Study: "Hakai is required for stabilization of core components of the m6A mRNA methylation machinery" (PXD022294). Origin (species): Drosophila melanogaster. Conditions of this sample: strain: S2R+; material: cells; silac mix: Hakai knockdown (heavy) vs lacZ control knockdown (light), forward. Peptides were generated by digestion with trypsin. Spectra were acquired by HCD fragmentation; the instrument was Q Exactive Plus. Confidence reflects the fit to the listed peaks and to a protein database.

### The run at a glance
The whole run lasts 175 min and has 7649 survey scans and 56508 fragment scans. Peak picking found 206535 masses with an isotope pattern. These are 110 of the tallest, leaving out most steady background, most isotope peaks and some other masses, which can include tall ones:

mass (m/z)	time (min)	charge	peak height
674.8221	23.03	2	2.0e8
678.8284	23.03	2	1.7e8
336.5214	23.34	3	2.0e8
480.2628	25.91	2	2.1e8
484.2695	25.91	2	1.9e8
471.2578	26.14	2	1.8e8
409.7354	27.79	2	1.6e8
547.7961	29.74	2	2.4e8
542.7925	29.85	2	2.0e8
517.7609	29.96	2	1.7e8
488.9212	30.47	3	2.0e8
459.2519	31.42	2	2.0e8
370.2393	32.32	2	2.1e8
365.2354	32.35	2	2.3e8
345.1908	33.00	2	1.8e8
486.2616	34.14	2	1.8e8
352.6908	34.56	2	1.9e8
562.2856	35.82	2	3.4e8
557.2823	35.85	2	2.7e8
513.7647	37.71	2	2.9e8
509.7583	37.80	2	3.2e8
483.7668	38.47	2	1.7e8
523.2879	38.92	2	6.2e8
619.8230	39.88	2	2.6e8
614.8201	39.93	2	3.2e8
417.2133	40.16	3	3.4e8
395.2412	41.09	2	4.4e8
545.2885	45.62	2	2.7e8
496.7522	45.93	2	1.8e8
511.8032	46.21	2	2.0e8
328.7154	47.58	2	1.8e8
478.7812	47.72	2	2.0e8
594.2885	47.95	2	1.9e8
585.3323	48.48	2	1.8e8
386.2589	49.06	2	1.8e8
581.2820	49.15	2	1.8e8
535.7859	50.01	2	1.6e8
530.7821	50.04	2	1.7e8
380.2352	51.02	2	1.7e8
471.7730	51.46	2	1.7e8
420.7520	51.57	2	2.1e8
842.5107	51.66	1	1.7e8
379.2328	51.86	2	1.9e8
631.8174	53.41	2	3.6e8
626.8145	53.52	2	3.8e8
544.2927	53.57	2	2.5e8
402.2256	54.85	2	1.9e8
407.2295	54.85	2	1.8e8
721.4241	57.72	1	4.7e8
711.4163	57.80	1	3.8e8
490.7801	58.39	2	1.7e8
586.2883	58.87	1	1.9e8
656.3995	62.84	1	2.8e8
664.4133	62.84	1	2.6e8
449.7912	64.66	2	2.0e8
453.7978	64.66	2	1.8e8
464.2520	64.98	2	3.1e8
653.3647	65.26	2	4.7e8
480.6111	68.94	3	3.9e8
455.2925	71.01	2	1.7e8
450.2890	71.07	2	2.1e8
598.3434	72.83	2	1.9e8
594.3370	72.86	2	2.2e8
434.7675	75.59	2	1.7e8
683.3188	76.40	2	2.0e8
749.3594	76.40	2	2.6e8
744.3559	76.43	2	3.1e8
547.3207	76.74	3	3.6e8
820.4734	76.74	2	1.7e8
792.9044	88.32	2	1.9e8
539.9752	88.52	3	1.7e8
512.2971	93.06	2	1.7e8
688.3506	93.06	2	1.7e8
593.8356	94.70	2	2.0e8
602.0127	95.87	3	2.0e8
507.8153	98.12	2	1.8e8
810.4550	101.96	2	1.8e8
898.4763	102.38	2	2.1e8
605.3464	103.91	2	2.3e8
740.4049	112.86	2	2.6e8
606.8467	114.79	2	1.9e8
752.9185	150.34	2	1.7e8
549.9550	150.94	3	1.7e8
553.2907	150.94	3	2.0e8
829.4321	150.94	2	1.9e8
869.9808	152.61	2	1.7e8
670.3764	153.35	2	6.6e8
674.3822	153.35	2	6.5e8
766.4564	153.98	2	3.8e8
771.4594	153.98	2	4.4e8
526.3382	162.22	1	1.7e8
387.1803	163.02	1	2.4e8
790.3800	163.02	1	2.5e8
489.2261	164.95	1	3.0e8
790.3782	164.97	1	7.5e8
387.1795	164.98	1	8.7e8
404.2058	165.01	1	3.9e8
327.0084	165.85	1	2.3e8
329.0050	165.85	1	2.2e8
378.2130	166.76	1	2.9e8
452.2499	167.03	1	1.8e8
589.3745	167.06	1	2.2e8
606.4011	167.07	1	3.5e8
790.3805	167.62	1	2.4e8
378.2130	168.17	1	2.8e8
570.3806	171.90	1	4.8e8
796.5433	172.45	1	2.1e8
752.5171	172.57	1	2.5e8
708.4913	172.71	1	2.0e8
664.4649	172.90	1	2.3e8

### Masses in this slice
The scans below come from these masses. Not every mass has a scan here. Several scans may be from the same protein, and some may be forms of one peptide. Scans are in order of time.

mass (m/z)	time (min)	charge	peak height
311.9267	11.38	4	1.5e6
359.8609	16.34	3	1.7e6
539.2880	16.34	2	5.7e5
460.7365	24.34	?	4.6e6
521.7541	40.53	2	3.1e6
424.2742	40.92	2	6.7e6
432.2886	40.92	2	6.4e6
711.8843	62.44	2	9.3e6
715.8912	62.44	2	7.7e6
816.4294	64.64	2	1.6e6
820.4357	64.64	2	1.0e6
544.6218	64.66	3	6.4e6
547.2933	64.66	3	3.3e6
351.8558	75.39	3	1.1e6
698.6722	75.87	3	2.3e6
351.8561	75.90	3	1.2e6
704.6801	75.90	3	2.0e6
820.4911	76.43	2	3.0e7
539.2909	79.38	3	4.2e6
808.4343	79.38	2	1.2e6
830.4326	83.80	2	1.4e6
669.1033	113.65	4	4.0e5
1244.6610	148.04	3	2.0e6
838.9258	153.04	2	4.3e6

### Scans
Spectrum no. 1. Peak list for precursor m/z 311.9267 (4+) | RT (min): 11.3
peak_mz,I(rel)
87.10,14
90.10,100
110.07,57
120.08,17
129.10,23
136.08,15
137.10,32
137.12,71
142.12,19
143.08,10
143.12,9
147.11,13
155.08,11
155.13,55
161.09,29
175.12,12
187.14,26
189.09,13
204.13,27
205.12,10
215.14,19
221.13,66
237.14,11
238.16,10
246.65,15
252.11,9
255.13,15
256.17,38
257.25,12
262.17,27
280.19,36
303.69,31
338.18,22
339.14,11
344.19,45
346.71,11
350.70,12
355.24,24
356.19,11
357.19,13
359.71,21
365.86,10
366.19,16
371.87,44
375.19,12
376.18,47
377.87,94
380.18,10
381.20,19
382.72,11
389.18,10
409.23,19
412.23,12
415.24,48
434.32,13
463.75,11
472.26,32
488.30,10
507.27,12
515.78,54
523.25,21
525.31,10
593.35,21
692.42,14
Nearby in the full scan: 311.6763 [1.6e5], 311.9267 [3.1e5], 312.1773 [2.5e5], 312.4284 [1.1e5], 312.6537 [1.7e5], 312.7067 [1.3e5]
Identified fragments: no ion series assigned
Candidate peptides: not identified

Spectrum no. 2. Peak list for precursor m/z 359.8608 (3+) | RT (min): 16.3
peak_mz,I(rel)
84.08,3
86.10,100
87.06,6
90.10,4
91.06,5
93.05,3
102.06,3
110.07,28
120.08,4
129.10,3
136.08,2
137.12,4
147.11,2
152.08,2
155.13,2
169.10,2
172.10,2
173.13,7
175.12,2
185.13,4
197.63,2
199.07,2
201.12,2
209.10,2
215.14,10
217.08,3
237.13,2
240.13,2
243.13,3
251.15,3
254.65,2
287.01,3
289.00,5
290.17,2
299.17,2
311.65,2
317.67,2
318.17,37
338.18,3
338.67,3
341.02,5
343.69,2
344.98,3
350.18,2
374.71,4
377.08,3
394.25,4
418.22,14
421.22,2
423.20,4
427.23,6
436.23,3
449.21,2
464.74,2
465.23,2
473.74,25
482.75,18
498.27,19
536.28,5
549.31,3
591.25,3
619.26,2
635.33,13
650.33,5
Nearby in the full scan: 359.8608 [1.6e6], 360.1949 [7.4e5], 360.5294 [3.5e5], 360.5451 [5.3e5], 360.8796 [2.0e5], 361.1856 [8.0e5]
Identified fragments:
- Imm-L/I, 86.10
- y(5)++, 318.17
- Imm-H, 110.07
- y(8)-H2O++, 473.74
- y(4)+, 498.27
- y(8)++, 482.75
- y(7)++, 418.22
- y(5)+, 635.33
- a(2)+, 215.14
- int(SI-CO), 173.13
- Imm-N, 87.06
- y(3)+, 427.23
- y(6)++, 374.71
- y(1)+, 185.13
- b(2)+, 243.13
- Imm-E, 102.06
- int(ES), 217.08
- int(IH), 251.15
- int(SIH), 338.18
- y(2)+, 299.17
- int(ES-H2O), 199.07
- int(SI), 201.12
- int(HA), 209.10
Candidate peptides: {"IESIHAQNR[+10.0083]": 0.99}
Source protein: GH21176p (Hyccin, Q7K1C5)

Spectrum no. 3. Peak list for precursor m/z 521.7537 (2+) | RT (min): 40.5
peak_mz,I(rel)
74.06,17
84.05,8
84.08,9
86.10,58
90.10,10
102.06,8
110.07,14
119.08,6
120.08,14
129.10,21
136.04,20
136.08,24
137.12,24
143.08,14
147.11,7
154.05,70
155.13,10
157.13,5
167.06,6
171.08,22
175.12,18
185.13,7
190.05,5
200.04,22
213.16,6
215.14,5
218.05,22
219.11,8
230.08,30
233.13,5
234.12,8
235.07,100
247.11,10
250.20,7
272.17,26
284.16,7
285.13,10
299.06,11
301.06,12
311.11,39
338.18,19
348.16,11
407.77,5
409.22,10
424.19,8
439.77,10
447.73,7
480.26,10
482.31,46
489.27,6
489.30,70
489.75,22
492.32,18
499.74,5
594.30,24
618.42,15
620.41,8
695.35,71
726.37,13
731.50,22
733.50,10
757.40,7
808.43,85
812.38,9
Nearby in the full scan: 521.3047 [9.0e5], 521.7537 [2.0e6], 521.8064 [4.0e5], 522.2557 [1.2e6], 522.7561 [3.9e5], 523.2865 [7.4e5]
Identified fragments:
- b(2)+, 235.07
- y(7)+, 808.43
- y(6)+, 695.35
- Imm-L/I, 86.10
- y(5)+, 594.30
- b(2)-CH4SO+, 171.08
- precursor-CH4SO++, 489.75
- y(1)+, 175.12
- Imm-T, 74.06
- Imm-F, 120.08
- b(3)+, 348.16
- y(4)+, 480.26
- y(3)+, 409.22
- b(3)-CH4SO+, 284.16
Candidate peptides: {"SM[+15.9949]ITNASFR": 0.99}
Source protein: GH21176p (Hyccin, Q7K1C5)

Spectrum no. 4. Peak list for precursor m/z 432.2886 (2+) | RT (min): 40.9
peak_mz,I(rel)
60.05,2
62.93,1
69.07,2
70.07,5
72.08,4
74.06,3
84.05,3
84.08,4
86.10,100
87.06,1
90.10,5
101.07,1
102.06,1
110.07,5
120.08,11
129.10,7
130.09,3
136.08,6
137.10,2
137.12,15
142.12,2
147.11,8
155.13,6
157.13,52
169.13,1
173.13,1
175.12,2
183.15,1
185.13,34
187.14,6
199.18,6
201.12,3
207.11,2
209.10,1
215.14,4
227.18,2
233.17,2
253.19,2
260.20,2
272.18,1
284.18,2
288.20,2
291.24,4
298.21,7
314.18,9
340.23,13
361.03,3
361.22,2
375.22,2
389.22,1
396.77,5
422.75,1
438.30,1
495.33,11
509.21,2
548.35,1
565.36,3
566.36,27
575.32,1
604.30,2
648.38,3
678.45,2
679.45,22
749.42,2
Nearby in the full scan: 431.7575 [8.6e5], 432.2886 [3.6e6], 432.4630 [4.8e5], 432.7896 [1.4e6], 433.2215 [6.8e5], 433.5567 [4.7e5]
Identified fragments:
- Imm-L/I, 86.10
- a(2)+, 157.13
- b(2)+, 185.13
- y(5)+, 566.36
- y(6)+, 679.45
- y(1)-H2O+, 137.12
- y(6)++, 340.23
- Imm-F, 120.08
- y(4)+, 495.33
- b(3)+, 298.21
- y(1)+, 155.13
- int(LI-CO), 199.18
- y(7)++, 396.77
- y(2)+, 291.24
- int(LI), 227.18
- int(FK[+8.0142]), 284.18
- int(IAGF), 389.22
- y(3)+, 438.30
Candidate peptides: {"ALIAGFK[+8.0142]K[+8.0142]": 0.99}
Source protein: GH21176p (Hyccin, Q7K1C5)

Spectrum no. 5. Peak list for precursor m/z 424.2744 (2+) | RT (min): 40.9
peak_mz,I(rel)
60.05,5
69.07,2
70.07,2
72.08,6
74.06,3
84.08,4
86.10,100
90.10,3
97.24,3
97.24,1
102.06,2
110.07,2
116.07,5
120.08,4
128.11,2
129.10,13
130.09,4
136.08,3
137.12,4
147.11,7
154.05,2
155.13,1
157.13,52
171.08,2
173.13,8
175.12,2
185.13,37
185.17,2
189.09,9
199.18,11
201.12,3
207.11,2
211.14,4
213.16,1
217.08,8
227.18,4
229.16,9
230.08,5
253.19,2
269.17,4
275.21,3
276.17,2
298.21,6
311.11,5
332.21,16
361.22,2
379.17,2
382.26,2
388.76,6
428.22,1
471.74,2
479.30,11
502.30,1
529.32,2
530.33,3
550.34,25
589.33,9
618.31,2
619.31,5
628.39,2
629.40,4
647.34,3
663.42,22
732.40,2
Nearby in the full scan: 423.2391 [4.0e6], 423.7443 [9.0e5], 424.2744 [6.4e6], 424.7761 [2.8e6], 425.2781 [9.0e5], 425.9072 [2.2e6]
Against scan 4, the neutral mass is about 16.03 Da lighter. Recurring here: scan 4's b(2)+ and b(3)+. Moved by the same mass, divided by the ion's charge: scan 4's y(2)+ to 275.21, y(4)+ to 479.30, y(5)+ to 550.34, y(6)+ to 663.42, y(6)++ to 332.21.
Identified fragments:
- Imm-L/I, 86.10
- a(2)+, 157.13
- b(2)+, 185.13
- y(5)+, 550.34
- y(6)+, 663.42
- y(6)++, 332.21
- y(1)-H2O+, 129.10
- int(LI-CO), 199.18
- y(4)+, 479.30
- y(1)+, 147.11
- b(3)+, 298.21
- y(7)++, 388.76
- Imm-F, 120.08
- int(LI), 227.18
- Imm-K-NH3, 84.08
- y(1)-NH3+, 130.09
- y(2)+, 275.21
- int(FK), 276.17
Candidate peptides: {"ALIAGFKK": 0.99}
Source protein: GH21176p (Hyccin, Q7K1C5)

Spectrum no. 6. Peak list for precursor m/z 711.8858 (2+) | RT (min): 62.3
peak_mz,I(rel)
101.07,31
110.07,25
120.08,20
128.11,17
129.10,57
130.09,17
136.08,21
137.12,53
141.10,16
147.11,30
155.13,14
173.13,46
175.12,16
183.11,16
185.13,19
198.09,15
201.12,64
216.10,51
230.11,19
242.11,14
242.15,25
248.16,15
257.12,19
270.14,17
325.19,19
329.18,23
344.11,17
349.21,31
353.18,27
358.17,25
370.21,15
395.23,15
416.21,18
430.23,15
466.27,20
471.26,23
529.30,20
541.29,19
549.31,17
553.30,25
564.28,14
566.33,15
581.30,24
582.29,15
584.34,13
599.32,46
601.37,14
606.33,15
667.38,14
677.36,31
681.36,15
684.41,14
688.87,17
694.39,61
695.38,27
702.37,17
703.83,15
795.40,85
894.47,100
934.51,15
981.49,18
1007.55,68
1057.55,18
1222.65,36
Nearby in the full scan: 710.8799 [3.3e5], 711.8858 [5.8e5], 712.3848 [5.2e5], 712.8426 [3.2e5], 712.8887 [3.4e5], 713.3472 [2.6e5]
Identified fragments:
- y(8)+, 894.47
- y(7)+, 795.40
- y(9)+, 1007.55
- b(2)+, 201.12
- y(1)-H2O+, 129.10
- a(2)+, 173.13
- y(11)+, 1222.65
- y(3)+, 349.21
- Imm-Q, 101.07
- y(1)+, 147.11
- y(5)+, 553.30
- int(SQL), 329.18
- Imm-F, 120.08
- b(5)+, 529.30
- b(4)+, 416.21
- b(3)-H2O+, 270.14
- y(1)-NH3+, 130.09
- b(2)-H2O+, 183.11
- y(2)+, 248.16
- y(6)+, 681.36
- int(TSQL), 430.23
Candidate peptides: {"VTSQLVNQGFTTK": 0.99}
Source protein: GH21176p (Hyccin, Q7K1C5)

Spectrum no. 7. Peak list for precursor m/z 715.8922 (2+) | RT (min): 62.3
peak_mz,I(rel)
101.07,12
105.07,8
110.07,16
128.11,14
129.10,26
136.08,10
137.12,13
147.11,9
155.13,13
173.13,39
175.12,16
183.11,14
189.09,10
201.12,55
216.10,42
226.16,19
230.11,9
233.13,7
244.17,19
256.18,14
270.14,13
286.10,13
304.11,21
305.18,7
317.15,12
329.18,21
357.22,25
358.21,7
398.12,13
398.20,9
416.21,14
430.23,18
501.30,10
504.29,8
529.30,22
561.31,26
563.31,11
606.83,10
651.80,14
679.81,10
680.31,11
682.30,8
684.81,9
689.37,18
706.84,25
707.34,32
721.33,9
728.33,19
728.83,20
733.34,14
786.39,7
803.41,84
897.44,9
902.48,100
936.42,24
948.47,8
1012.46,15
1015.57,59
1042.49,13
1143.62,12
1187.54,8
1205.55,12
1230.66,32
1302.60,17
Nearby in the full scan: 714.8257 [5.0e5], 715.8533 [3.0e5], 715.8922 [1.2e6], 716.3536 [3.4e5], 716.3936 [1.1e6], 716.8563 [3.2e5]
Compared with scan 6, this peptide measures about 8.01 Da heavier. The peaks in common include scan 6's b(2)+, b(4)+ and b(5)+. Shifted by that mass: scan 6's y(1)+ to 155.13, y(2)+ to 256.18, y(3)+ to 357.22, y(5)+ to 561.31, y(6)+ to 689.37.
Identified fragments:
- y(8)+, 902.48
- y(7)+, 803.41
- y(9)+, 1015.57
- b(2)+, 201.12
- int(SQ), 216.10
- a(2)+, 173.13
- y(11)+, 1230.66
- y(5)+, 561.31
- y(3)+, 357.22
- b(5)+, 529.30
- int(SQL), 329.18
- y(6)+, 689.37
- int(TSQL), 430.23
- b(4)+, 416.21
- b(2)-H2O+, 183.11
- y(2)+, 256.18
- y(1)-H2O+, 137.12
- y(1)+, 155.13
- b(3)-H2O+, 270.14
- y(10)+, 1143.62
- Imm-Q, 101.07
- int(TSQ), 317.15
- y(10)-H2O++, 563.31
- int(TS), 189.09
- y(11)-H2O++, 606.83
- a(5)+, 501.30
- b(4)-H2O+, 398.20
- y(4)+, 504.29
- y(7)-NH3+, 786.39
Candidate peptides: {"VTSQLVNQGFTTK[+8.0142]": 0.99}
Source protein: GH21176p (Hyccin, Q7K1C5)

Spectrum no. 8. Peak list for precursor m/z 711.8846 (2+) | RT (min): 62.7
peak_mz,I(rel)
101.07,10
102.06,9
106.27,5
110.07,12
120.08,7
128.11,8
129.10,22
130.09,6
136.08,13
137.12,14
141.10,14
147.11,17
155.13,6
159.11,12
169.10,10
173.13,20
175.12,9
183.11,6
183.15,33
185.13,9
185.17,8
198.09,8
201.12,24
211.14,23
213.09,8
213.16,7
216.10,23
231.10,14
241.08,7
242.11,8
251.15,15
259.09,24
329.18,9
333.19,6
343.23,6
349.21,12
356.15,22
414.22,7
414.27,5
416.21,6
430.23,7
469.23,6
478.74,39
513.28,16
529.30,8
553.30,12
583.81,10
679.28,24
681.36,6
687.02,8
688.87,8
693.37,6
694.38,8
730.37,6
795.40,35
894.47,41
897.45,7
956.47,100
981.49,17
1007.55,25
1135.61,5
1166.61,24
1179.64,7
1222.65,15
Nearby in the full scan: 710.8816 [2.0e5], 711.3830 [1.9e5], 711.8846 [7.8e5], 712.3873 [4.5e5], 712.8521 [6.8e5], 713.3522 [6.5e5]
Same precursor as scan 6 and at about the same time. Shared peaks include scan 6's y(1)+, y(3)+, y(5)+, y(6)+, y(7)+, y(8)+, y(9)+ and y(11)+.
Identified fragments:
- y(8)+, 894.47
- y(7)+, 795.40
- y(9)+, 1007.55
- b(2)+, 201.12
- y(1)-H2O+, 129.10
- a(2)+, 173.13
- y(1)+, 147.11
- y(11)+, 1222.65
- y(5)+, 553.30
- y(3)+, 349.21
- Imm-Q, 101.07
- int(SQL), 329.18
- b(5)+, 529.30
- Imm-F, 120.08
- int(TSQL), 430.23
- b(2)-H2O+, 183.11
- b(4)+, 416.21
- y(1)-NH3+, 130.09
- y(6)+, 681.36
- y(10)+, 1135.61
Candidate peptides: {"VTSQLVNQGFTTK": 0.99}
Source protein: GH21176p (Hyccin, Q7K1C5)

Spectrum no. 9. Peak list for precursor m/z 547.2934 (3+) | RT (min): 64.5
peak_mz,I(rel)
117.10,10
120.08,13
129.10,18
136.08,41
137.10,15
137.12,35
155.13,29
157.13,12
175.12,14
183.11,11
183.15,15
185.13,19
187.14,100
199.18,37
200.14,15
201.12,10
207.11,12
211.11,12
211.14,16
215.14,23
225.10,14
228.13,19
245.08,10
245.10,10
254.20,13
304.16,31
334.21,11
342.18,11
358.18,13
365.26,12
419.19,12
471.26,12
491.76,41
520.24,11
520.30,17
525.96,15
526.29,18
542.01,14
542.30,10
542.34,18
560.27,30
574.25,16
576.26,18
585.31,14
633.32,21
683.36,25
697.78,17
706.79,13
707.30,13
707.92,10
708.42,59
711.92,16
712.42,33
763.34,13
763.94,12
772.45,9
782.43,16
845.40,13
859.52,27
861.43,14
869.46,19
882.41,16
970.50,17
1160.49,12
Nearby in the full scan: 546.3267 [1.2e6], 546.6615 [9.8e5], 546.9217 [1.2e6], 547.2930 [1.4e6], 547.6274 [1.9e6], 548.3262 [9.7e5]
Identified fragments:
- Imm-Y, 136.08
- y(1)-H2O+, 137.12
- y(1)+, 155.13
- y(5)+, 683.36
- y(7)+, 869.46
- precursor-CH4SO+++ iso1, 526.29
- y(8)+, 970.50
- y(4)+, 520.30
- y(6)+, 782.43
- precursor-CH4SO+++, 525.96
- y(10)++, 585.31
- y(2)+, 254.20
- b(3)+, 358.18
- b(4)+, 471.26
- y(5)++, 342.18
- b(2)+, 245.10
- b(5)+, 542.30
Candidate peptides: {"M[+15.9949]PILAQTSVYHEVK[+8.0142]": 0.99}
Source protein: GH21176p (Hyccin, Q7K1C5)

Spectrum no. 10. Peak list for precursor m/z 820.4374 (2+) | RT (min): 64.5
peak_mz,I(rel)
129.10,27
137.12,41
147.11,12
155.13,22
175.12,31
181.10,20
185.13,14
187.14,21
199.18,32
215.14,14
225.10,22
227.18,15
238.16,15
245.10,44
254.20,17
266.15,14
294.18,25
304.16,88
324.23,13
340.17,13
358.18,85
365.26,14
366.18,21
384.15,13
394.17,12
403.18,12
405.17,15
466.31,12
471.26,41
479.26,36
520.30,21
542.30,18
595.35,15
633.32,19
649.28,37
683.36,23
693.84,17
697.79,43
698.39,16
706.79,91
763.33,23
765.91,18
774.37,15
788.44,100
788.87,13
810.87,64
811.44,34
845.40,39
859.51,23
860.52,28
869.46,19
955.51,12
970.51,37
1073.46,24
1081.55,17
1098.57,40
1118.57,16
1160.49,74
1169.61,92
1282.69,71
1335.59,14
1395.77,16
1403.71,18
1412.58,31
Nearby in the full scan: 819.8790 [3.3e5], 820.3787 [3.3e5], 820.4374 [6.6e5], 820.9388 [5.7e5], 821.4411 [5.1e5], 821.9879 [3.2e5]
The same neutral mass as scan 9, at another charge and at about the same time. The peaks in common include that scan's b(4)+, b(5)+, y(1)+, y(2)+, y(4)+, y(5)+, y(7)+ and y(8)+.
Identified fragments:
- precursor-CH4SO++, 788.44
- y(10)+, 1169.61
- b(3)+, 358.18
- y(11)+, 1282.69
- b(2)+, 245.10
- y(1)-H2O+, 137.12
- b(4)+, 471.26
- y(9)+, 1098.57
- y(8)+, 970.51
- b(3)-CH4SO+, 294.18
- y(5)+, 683.36
- y(1)+, 155.13
- int(HEV), 366.18
- y(4)+, 520.30
- b(2)-CH4SO+, 181.10
- y(7)+, 869.46
- b(5)+, 542.30
- y(2)+, 254.20
- b(12)++, 693.84
- y(9)-NH3+, 1081.55
- y(12)+, 1395.77
- y(12)++, 698.39
- b(3)-H2O+, 340.17
- int(PIL), 324.23
Candidate peptides: {"M[+15.9949]PILAQTSVYHEVK[+8.0142]": 0.99}
Source protein: GH21176p (Hyccin, Q7K1C5)

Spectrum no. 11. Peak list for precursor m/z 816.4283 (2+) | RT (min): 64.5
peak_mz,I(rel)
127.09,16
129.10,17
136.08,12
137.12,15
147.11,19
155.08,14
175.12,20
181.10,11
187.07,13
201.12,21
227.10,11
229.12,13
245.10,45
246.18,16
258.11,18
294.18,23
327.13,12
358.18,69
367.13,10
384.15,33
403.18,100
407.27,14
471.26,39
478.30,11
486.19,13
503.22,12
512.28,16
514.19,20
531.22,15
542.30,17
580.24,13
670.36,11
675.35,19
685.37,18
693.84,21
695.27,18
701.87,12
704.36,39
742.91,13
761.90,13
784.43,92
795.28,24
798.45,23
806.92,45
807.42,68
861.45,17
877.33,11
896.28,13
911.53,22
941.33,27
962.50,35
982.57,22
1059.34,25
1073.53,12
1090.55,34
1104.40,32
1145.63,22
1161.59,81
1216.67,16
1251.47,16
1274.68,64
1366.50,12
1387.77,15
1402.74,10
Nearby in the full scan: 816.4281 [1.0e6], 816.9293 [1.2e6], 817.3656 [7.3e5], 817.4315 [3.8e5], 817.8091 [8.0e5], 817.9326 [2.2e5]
Against scan 9, this peptide measures about 8.02 Da lighter. The peaks in common include scan 9's b(2)+, b(3)+, b(4)+ and b(5)+. Moved by the same mass: that scan's y(1)+ to 147.11, y(2)+ to 246.18, y(4)+ to 512.28, y(5)+ to 675.35, y(7)+ to 861.45.
Identified fragments:
- precursor-CH4SO++, 784.43
- y(10)+, 1161.59
- b(3)+, 358.18
- precursor-H2O++, 807.42
- y(11)+, 1274.68
- b(2)+, 245.10
- b(4)+, 471.26
- y(8)+, 962.50
- y(9)+, 1090.55
- b(3)-CH4SO+, 294.18
- b(12)++, 693.84
- int(EV-CO), 201.12
- y(5)+, 675.35
- y(1)+, 147.11
- b(5)+, 542.30
- y(7)+, 861.45
- y(1)-H2O+, 129.10
- y(4)+, 512.28
- y(2)+, 246.18
- y(12)+, 1387.77
- b(4)-CH4SO+, 407.27
- y(13)++, 742.91
- int(EV), 229.12
- Imm-Y, 136.08
- y(9)-NH3+, 1073.53
- b(2)-CH4SO+, 181.10
- b(5)-CH4SO+, 478.30
- b(6)+, 670.36
Candidate peptides: {"M[+15.9949]PILAQTSVYHEVK": 0.99}
Source protein: GH21176p (Hyccin, Q7K1C5)

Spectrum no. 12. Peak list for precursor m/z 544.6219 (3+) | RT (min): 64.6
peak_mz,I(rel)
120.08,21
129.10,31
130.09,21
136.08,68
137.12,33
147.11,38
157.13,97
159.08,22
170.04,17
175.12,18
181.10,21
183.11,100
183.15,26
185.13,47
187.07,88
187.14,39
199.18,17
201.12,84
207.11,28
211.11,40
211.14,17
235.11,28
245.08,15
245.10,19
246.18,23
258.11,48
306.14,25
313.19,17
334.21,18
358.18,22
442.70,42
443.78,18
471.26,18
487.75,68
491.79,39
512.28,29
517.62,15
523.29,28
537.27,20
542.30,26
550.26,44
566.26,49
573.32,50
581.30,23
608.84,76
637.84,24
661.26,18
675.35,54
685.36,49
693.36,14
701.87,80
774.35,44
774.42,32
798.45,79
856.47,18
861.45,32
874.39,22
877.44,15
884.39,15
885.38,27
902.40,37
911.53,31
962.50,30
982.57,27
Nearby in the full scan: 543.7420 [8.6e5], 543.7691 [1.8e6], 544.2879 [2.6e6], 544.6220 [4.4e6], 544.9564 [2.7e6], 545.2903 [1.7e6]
The same neutral mass as scan 11, at another charge and at about the same time. Recurring here: that scan's b(4)+, b(5)+, y(1)+, y(2)+, y(4)+, y(5)+, y(7)+ and y(8)+.
Identified fragments:
- Imm-Y, 136.08
- y(5)+, 675.35
- y(1)+, 147.11
- y(7)+, 861.45
- y(6)+, 774.42
- y(1)-H2O+, 129.10
- y(8)+, 962.50
- y(4)+, 512.28
- precursor-CH4SO+++, 523.29
- b(5)+, 542.30
- y(11)++, 637.84
- y(2)+, 246.18
- y(10)++, 581.30
- b(3)+, 358.18
- b(2)-CH4SO+, 181.10
- y(1)-NH3+, 130.09
- y(9)-NH3++, 537.27
- b(2)+, 245.10
- b(4)+, 471.26
- int(LAQ), 313.19
Candidate peptides: {"M[+15.9949]PILAQTSVYHEVK": 0.99}
Source protein: GH21176p (Hyccin, Q7K1C5)

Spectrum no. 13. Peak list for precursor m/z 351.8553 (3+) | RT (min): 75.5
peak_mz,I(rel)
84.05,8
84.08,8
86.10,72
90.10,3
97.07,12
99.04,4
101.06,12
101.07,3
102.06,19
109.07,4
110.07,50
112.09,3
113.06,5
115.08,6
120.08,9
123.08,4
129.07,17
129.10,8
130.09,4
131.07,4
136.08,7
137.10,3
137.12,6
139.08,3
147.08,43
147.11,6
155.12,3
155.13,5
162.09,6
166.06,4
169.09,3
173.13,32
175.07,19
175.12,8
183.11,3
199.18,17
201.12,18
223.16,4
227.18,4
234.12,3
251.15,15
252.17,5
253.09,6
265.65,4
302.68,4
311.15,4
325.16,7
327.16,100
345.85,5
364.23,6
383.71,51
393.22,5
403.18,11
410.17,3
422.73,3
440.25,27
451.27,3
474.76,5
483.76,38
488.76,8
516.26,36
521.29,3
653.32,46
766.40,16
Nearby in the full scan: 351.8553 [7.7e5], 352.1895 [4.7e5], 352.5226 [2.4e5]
Identified fragments:
- y(4)++, 327.16
- Imm-L/I, 86.10
- y(5)++, 383.71
- Imm-H, 110.07
- y(4)+, 653.32
- a(2)+, 147.08
- y(7)++, 483.76
- y(3)+, 516.26
- int(SL-CO), 173.13
- y(6)++, 440.25
- b(2)+, 175.07
- int(SL), 201.12
- int(LL-CO), 199.18
- y(5)+, 766.40
- int(LH), 251.15
- y(2)+, 403.18
- y(1)+, 175.12
- int(LLH), 364.23
- y(7)-H2O++, 474.76
- precursor-H2O+++, 345.85
- int(LH-CO), 223.16
- int(LL), 227.18
- int(SLLH), 451.27
- int(SL-H2O), 183.11
- Imm-R-NH3, 112.09
Candidate peptides: {"SSLLHLC[+125.0477]R": 0.99}
Source protein: GH21176p (Hyccin, Q7K1C5)

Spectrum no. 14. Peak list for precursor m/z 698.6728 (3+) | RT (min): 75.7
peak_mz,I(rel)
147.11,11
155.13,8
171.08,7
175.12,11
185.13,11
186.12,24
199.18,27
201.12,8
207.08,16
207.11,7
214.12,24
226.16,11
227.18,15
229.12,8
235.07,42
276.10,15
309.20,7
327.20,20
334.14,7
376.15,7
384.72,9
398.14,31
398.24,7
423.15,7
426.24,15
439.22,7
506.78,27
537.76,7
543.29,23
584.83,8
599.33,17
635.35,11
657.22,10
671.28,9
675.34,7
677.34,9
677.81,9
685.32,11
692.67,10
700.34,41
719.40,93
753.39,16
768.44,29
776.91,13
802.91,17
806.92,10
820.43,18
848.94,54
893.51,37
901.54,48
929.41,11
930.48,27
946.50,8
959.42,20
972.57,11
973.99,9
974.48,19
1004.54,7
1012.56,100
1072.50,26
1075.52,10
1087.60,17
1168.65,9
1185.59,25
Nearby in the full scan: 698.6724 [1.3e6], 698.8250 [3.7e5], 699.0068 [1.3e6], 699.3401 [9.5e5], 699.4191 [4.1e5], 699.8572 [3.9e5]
Identified fragments:
- y(9)+, 1012.56
- y(14)++, 719.40
- y(17)++, 848.94
- b(2)+, 235.07
- b(3)+, 398.14
- y(7)+, 768.44
- y(9)++, 506.78
- y(18)++, 930.48
- y(5)+, 543.29
- y(19)++ iso1, 974.48
- y(16)++, 820.43
- a(2)+, 207.08
- int(PATGV), 426.24
- y(15)++, 776.91
- y(1)+, 175.12
- y(12)++, 635.35
- int(PK), 226.16
- precursor-H2O+++, 692.67
- b(6)+, 657.22
- y(19)++, 973.99
- y(11)+, 1168.65
- precursor-CH4SO+++, 677.34
- y(7)++, 384.72
- y(11)++, 584.83
- b(2)-CH4SO+, 171.08
- b(3)-CH4SO+, 334.14
- int(YGSD), 423.15
Candidate peptides: {"M[+15.9949]SYGSDPATGVPFPKPSSPR": 0.99}
Source protein: GH21176p (Hyccin, Q7K1C5)

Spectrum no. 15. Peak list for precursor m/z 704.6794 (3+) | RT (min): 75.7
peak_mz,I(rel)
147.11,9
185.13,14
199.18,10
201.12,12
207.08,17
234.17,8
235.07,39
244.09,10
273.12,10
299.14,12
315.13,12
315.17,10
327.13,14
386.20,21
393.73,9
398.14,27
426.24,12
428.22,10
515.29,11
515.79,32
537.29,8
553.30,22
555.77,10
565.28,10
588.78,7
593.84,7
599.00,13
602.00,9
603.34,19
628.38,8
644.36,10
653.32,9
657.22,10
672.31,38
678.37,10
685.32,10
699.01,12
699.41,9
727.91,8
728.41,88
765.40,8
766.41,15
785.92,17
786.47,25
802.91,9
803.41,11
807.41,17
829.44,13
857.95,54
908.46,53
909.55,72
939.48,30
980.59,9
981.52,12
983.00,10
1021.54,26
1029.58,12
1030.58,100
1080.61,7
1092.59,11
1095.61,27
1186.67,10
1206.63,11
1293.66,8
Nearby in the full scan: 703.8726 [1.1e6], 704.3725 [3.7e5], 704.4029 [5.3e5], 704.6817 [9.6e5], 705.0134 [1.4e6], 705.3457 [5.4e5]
Against scan 14, this peptide measures about 18.02 Da heavier. Recurring here: scan 14's b(2)+, b(3)+ and b(6)+. Moved by the same mass, divided by the ion's charge: scan 14's y(7)++ to 393.73, y(9)+ to 1030.58, y(9)++ to 515.79, y(11)+ to 1186.67, y(11)++ to 593.84.
Identified fragments:
- y(9)+, 1030.58
- y(14)++, 728.41
- y(17)++, 857.95
- b(2)+, 235.07
- y(9)++, 515.79
- y(18)++, 939.48
- b(3)+, 398.14
- y(5)+, 553.30
- a(2)+, 207.08
- y(15)++, 785.92
- y(1)+, 185.13
- y(16)++, 829.44
- precursor-NH3+++, 699.01
- int(PATGV), 426.24
- y(12)++, 644.36
- y(19)++, 983.00
- b(6)+, 657.22
- y(11)+, 1186.67
- y(7)++, 393.73
- int(PK[+8.0142]), 234.17
- y(11)++, 593.84
Candidate peptides: {"M[+15.9949]SYGSDPATGVPFPK[+8.0142]PSSPR[+10.0083]": 0.99}
Source protein: GH21176p (Hyccin, Q7K1C5)

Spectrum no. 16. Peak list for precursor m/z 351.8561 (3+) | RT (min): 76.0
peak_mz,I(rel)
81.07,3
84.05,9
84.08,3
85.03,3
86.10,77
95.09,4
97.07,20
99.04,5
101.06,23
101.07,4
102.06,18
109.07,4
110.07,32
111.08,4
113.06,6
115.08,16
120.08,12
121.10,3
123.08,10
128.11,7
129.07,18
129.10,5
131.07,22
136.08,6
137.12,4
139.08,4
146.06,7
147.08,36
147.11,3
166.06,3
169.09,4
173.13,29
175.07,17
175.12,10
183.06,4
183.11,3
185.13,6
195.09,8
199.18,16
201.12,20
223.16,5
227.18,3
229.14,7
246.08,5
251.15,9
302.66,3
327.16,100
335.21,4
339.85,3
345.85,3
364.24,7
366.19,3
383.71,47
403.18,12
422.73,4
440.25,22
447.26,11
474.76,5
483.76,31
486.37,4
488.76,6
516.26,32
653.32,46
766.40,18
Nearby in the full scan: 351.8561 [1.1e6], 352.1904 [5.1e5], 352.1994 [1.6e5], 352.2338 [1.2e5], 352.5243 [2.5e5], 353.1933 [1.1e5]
The same precursor as scan 13 and at about the same time. Shared peaks include that scan's y(2)+, y(3)+, y(4)+, y(4)++, y(5)+, y(5)++, y(6)++ and y(7)++.
Identified fragments:
- y(4)++, 327.16
- Imm-L/I, 86.10
- y(5)++, 383.71
- y(4)+, 653.32
- a(2)+, 147.08
- y(3)+, 516.26
- Imm-H, 110.07
- y(7)++, 483.76
- int(SL-CO), 173.13
- y(6)++, 440.25
- int(SL), 201.12
- y(5)+, 766.40
- b(2)+, 175.07
- int(LL-CO), 199.18
- y(2)+, 403.18
- y(1)+, 175.12
- int(LH), 251.15
- int(LLH), 364.24
- y(7)-H2O++, 474.76
- int(LH-CO), 223.16
- precursor-H2O+++, 345.85
- int(LL), 227.18
- int(SL-H2O), 183.11
Candidate peptides: {"SSLLHLC[+125.0477]R": 0.99}
Source protein: GH21176p (Hyccin, Q7K1C5)

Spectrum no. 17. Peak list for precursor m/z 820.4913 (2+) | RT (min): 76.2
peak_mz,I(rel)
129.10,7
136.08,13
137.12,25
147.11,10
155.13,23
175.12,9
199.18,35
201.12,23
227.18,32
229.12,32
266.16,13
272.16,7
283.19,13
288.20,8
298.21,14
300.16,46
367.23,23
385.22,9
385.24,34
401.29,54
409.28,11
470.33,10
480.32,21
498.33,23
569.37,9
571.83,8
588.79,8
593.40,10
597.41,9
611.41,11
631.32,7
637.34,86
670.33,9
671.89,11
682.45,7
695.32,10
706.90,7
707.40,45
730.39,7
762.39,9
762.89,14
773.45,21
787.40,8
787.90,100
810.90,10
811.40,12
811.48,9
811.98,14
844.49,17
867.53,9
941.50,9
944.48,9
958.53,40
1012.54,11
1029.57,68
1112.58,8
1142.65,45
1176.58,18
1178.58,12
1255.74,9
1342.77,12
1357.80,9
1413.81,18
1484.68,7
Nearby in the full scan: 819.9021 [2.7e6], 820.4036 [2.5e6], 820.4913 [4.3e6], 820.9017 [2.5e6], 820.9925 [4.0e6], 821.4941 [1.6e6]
Identified fragments: no ion series assigned
Candidate peptides: unidentified

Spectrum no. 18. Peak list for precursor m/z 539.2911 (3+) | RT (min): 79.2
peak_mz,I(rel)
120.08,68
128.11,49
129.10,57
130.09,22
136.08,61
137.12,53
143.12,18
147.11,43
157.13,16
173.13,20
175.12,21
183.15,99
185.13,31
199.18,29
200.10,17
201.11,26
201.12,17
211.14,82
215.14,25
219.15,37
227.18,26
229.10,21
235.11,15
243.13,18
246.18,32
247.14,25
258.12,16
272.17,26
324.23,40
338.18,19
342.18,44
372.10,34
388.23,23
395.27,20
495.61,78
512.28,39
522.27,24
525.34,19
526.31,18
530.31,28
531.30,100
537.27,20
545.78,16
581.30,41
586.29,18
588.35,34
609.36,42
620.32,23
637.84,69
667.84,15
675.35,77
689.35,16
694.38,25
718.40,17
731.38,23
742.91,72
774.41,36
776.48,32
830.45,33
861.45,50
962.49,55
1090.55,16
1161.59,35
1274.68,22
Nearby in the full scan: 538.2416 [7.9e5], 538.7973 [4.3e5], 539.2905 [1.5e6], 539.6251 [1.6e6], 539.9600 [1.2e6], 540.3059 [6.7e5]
Relative to scan 11, the neutral mass is about 15.99 Da lighter. Shared peaks include that scan's y(4)+, y(5)+, y(7)+, y(8)+, y(9)+, y(10)+, y(11)+ and y(13)++. Moved by the same mass: that scan's b(2)+ to 229.10, b(3)+ to 342.18, b(5)+ to 526.31.
Identified fragments:
- y(13)+++, 495.61
- y(5)+, 675.35
- y(13)++, 742.91
- y(11)++, 637.84
- Imm-Y, 136.08
- y(1)-H2O+, 129.10
- y(8)+, 962.49
- y(7)+, 861.45
- b(3)+, 342.18
- y(1)+, 147.11
- y(10)++, 581.30
- int(PIL), 324.23
- y(4)+, 512.28
- y(6)+, 774.41
- y(10)+, 1161.59
- y(2)+, 246.18
- a(2)+, 201.11
- y(12)++, 694.38
- y(11)+, 1274.68
- y(1)-NH3+, 130.09
- b(2)+, 229.10
- int(PILA), 395.27
- y(9)-NH3++, 537.27
- y(5)++, 338.18
- b(5)+, 526.31
- y(9)+, 1090.55
- y(9)++, 545.78
Candidate peptides: {"MPILAQTSVYHEVK": 0.99}
Source protein: GH21176p (Hyccin, Q7K1C5)

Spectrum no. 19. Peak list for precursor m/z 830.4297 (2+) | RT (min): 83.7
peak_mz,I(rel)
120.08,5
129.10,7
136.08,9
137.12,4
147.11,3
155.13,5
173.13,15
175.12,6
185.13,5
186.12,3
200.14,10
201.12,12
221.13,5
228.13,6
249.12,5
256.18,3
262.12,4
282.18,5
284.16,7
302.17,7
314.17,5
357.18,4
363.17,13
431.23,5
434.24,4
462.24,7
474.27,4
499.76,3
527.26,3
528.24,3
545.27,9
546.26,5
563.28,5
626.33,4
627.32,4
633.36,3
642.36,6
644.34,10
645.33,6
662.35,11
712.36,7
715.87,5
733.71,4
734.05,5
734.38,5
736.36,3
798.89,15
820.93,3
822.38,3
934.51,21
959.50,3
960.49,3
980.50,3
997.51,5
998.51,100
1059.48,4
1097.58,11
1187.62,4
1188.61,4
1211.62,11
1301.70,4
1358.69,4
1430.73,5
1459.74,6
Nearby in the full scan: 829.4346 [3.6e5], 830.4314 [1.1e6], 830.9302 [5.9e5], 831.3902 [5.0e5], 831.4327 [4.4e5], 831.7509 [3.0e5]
Identified fragments: no ion series assigned
Candidate peptides: unidentified

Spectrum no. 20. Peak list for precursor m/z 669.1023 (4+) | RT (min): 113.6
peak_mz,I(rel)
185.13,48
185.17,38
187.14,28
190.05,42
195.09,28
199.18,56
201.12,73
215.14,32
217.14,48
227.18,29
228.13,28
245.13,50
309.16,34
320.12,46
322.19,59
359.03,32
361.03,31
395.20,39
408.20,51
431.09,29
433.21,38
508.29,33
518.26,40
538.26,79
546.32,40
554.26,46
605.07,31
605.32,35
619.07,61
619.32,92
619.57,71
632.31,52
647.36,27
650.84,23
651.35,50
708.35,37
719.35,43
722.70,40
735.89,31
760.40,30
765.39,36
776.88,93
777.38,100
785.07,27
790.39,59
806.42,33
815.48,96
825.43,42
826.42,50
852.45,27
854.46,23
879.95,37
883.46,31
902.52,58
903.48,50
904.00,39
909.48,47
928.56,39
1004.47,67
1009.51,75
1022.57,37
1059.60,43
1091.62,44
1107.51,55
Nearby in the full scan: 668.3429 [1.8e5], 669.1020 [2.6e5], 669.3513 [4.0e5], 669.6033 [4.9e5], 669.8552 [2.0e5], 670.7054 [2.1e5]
Identified fragments:
- y(12)++ iso1, 777.38
- y(12)++, 776.88
- y(21)++++ iso1, 619.32
- y(4)+, 538.26
- y(8)+, 1009.51
- b(2)+, 201.12
- y(21)++++ iso2, 619.57
- y(21)++++, 619.07
- y(2)+, 322.19
- y(13)++, 826.42
- y(5)+, 651.35
- b(9)+, 909.48
- y(12)+++, 518.26
- y(18)+++, 722.70
- b(4)+, 395.20
- y(11)++, 708.35
- b(10)+, 1022.57
- y(6)+, 765.39
- b(5)+, 508.29
- y(19)+++, 760.40
- y(10)++, 650.84
Candidate peptides: {"SLGHLTTAQLVHDYKPFNISEFR": 0.99}
Source protein: Zinc finger protein squeeze (sqz, Q9VDZ3)

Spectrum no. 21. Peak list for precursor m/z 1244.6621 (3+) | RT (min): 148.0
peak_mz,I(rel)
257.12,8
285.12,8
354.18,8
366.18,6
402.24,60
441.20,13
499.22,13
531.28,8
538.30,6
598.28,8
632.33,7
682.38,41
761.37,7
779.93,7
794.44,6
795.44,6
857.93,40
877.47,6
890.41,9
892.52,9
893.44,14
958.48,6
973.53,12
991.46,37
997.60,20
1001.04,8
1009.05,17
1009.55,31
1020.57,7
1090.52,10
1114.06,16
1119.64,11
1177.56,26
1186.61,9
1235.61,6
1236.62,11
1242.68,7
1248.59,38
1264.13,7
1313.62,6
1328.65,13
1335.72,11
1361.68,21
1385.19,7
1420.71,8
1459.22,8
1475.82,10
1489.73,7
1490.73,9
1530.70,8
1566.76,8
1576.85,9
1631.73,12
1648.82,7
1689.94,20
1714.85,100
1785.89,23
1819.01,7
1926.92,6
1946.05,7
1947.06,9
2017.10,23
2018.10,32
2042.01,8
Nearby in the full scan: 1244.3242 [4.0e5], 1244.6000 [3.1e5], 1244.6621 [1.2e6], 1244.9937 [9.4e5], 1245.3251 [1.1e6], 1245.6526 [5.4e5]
Identified fragments:
- y(16)+, 1714.85
- y(4)+, 402.24
- b(6)+, 682.38
- y(16)++, 857.93
- y(12)+, 1248.59
- y(9)+, 991.46
- b(18)+ iso1, 2018.10
- b(18)++ iso1, 1009.55
- y(11)+, 1177.56
- y(17)+, 1785.89
- b(18)+, 2017.10
- y(13)+, 1361.68
- b(15)+, 1689.94
- b(18)++, 1009.05
- y(17)++, 893.44
- int(LPDD), 441.20
- b(17)++, 973.53
- b(10)+, 1119.64
- y(10)+, 1090.52
- b(13)+, 1475.82
- b(8)+, 892.52
- y(14)+ iso1, 1490.73
- y(8)+, 890.41
- b(17)+ iso1, 1947.06
- b(14)+, 1576.85
- int(PQQ), 354.18
- y(19)+, 2042.01
- int(QQ), 257.12
- y(5)+, 531.28
- b(14)-H2O++, 779.93
- y(14)+, 1489.73
- b(9)+, 1020.57
- y(6)+, 632.33
- b(17)+, 1946.05
- y(7)+, 761.37
- int(PQQLA), 538.30
Candidate peptides: {"KLPDDIPIQVQDLTIQQAPQQLASVTEETEPGTK via the M+1 peak": 0.90}
Source protein: GH21176p (Hyccin, Q7K1C5)

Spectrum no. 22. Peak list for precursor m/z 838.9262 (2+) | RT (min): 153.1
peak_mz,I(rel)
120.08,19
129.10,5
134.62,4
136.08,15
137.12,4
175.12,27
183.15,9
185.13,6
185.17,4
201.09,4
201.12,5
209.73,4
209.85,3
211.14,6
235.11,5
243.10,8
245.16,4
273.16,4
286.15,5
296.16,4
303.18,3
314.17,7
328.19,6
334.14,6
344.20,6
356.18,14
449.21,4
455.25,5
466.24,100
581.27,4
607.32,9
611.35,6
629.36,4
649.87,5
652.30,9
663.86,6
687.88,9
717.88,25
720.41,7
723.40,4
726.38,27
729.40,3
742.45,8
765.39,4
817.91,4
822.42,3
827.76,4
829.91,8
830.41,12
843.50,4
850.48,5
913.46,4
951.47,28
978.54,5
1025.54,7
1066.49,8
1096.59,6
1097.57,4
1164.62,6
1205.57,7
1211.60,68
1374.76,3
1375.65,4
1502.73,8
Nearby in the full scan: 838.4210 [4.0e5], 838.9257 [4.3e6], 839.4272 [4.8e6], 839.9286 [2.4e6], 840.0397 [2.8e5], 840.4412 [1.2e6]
Identified fragments:
- y(3)+, 466.24
- b(10)+, 1211.60
- y(7)+, 951.47
- b(6)+, 726.38
- y(1)+, 175.12
- y(11)++, 717.88
- Imm-Y, 136.08
- b(3)+, 356.18
- precursor-NH3++, 830.41
- y(5)+, 652.30
- b(12)+, 1502.73
- b(2)+, 243.10
- y(8)+, 1066.49
- precursor-H2O++, 829.91
- y(9)-NH3+, 1205.57
- b(8)+, 1025.54
- int(LA), 185.13
- b(9)+, 1096.59
- a(3)+, 328.19
- b(5)+, 611.35
- y(2)-NH3+, 286.15
- b(4)+, 455.25
- y(3)-NH3+, 449.21
- y(6)+, 765.39
- y(4)+, 581.27
- y(2)+, 303.18
Candidate peptides: {"[+42.0106]-AELVRDWLADYQR": 0.99}
Source protein: GH21176p (Hyccin, Q7K1C5)

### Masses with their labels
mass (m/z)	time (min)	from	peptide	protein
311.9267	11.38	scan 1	unknown	-
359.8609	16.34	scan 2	IESIHAQNR[+10.0083]	Hyccin
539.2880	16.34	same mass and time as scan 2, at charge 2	IESIHAQNR[+10.0083]	Hyccin
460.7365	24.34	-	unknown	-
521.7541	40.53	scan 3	SM[+15.9949]ITNASFR	Hyccin
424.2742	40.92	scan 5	ALIAGFKK	Hyccin
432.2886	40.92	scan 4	ALIAGFK[+8.0142]K[+8.0142]	Hyccin
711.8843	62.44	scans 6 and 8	VTSQLVNQGFTTK	Hyccin
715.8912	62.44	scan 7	VTSQLVNQGFTTK[+8.0142]	Hyccin
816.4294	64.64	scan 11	M[+15.9949]PILAQTSVYHEVK	Hyccin
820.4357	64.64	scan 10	M[+15.9949]PILAQTSVYHEVK[+8.0142]	Hyccin
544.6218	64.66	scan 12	M[+15.9949]PILAQTSVYHEVK	Hyccin
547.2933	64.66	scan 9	M[+15.9949]PILAQTSVYHEVK[+8.0142]	Hyccin
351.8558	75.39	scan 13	SSLLHLC[+125.0477]R	Hyccin
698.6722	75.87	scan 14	M[+15.9949]SYGSDPATGVPFPKPSSPR	Hyccin
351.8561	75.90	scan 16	SSLLHLC[+125.0477]R	Hyccin
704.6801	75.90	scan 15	M[+15.9949]SYGSDPATGVPFPK[+8.0142]PSSPR[+10.0083]	Hyccin
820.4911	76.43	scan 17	unknown	-
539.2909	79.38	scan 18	MPILAQTSVYHEVK	Hyccin
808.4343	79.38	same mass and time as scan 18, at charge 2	MPILAQTSVYHEVK	Hyccin
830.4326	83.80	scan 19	unknown	-
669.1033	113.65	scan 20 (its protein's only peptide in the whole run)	SLGHLTTAQLVHDYKPFNISEFR	sqz (rests on one peptide)
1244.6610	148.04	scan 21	KLPDDIPIQVQDLTIQQAPQQLASVTEETEPGTK via the M+1 peak	Hyccin
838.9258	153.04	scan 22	[+42.0106]-AELVRDWLADYQR	Hyccin

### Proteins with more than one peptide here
- Scans 2, 3, 4, 5, 6, 7, 8, 9, 10, 11, 12, 13, 14, 15, 16, 18, 21 and 22: 9 peptides of GH21176p (Hyccin, Q7K1C5). These scans cover residues 2-14, 127-140, 166-174, 195-215, 222-241, 331-339, 342-375 and 405-412 of its 544 residues.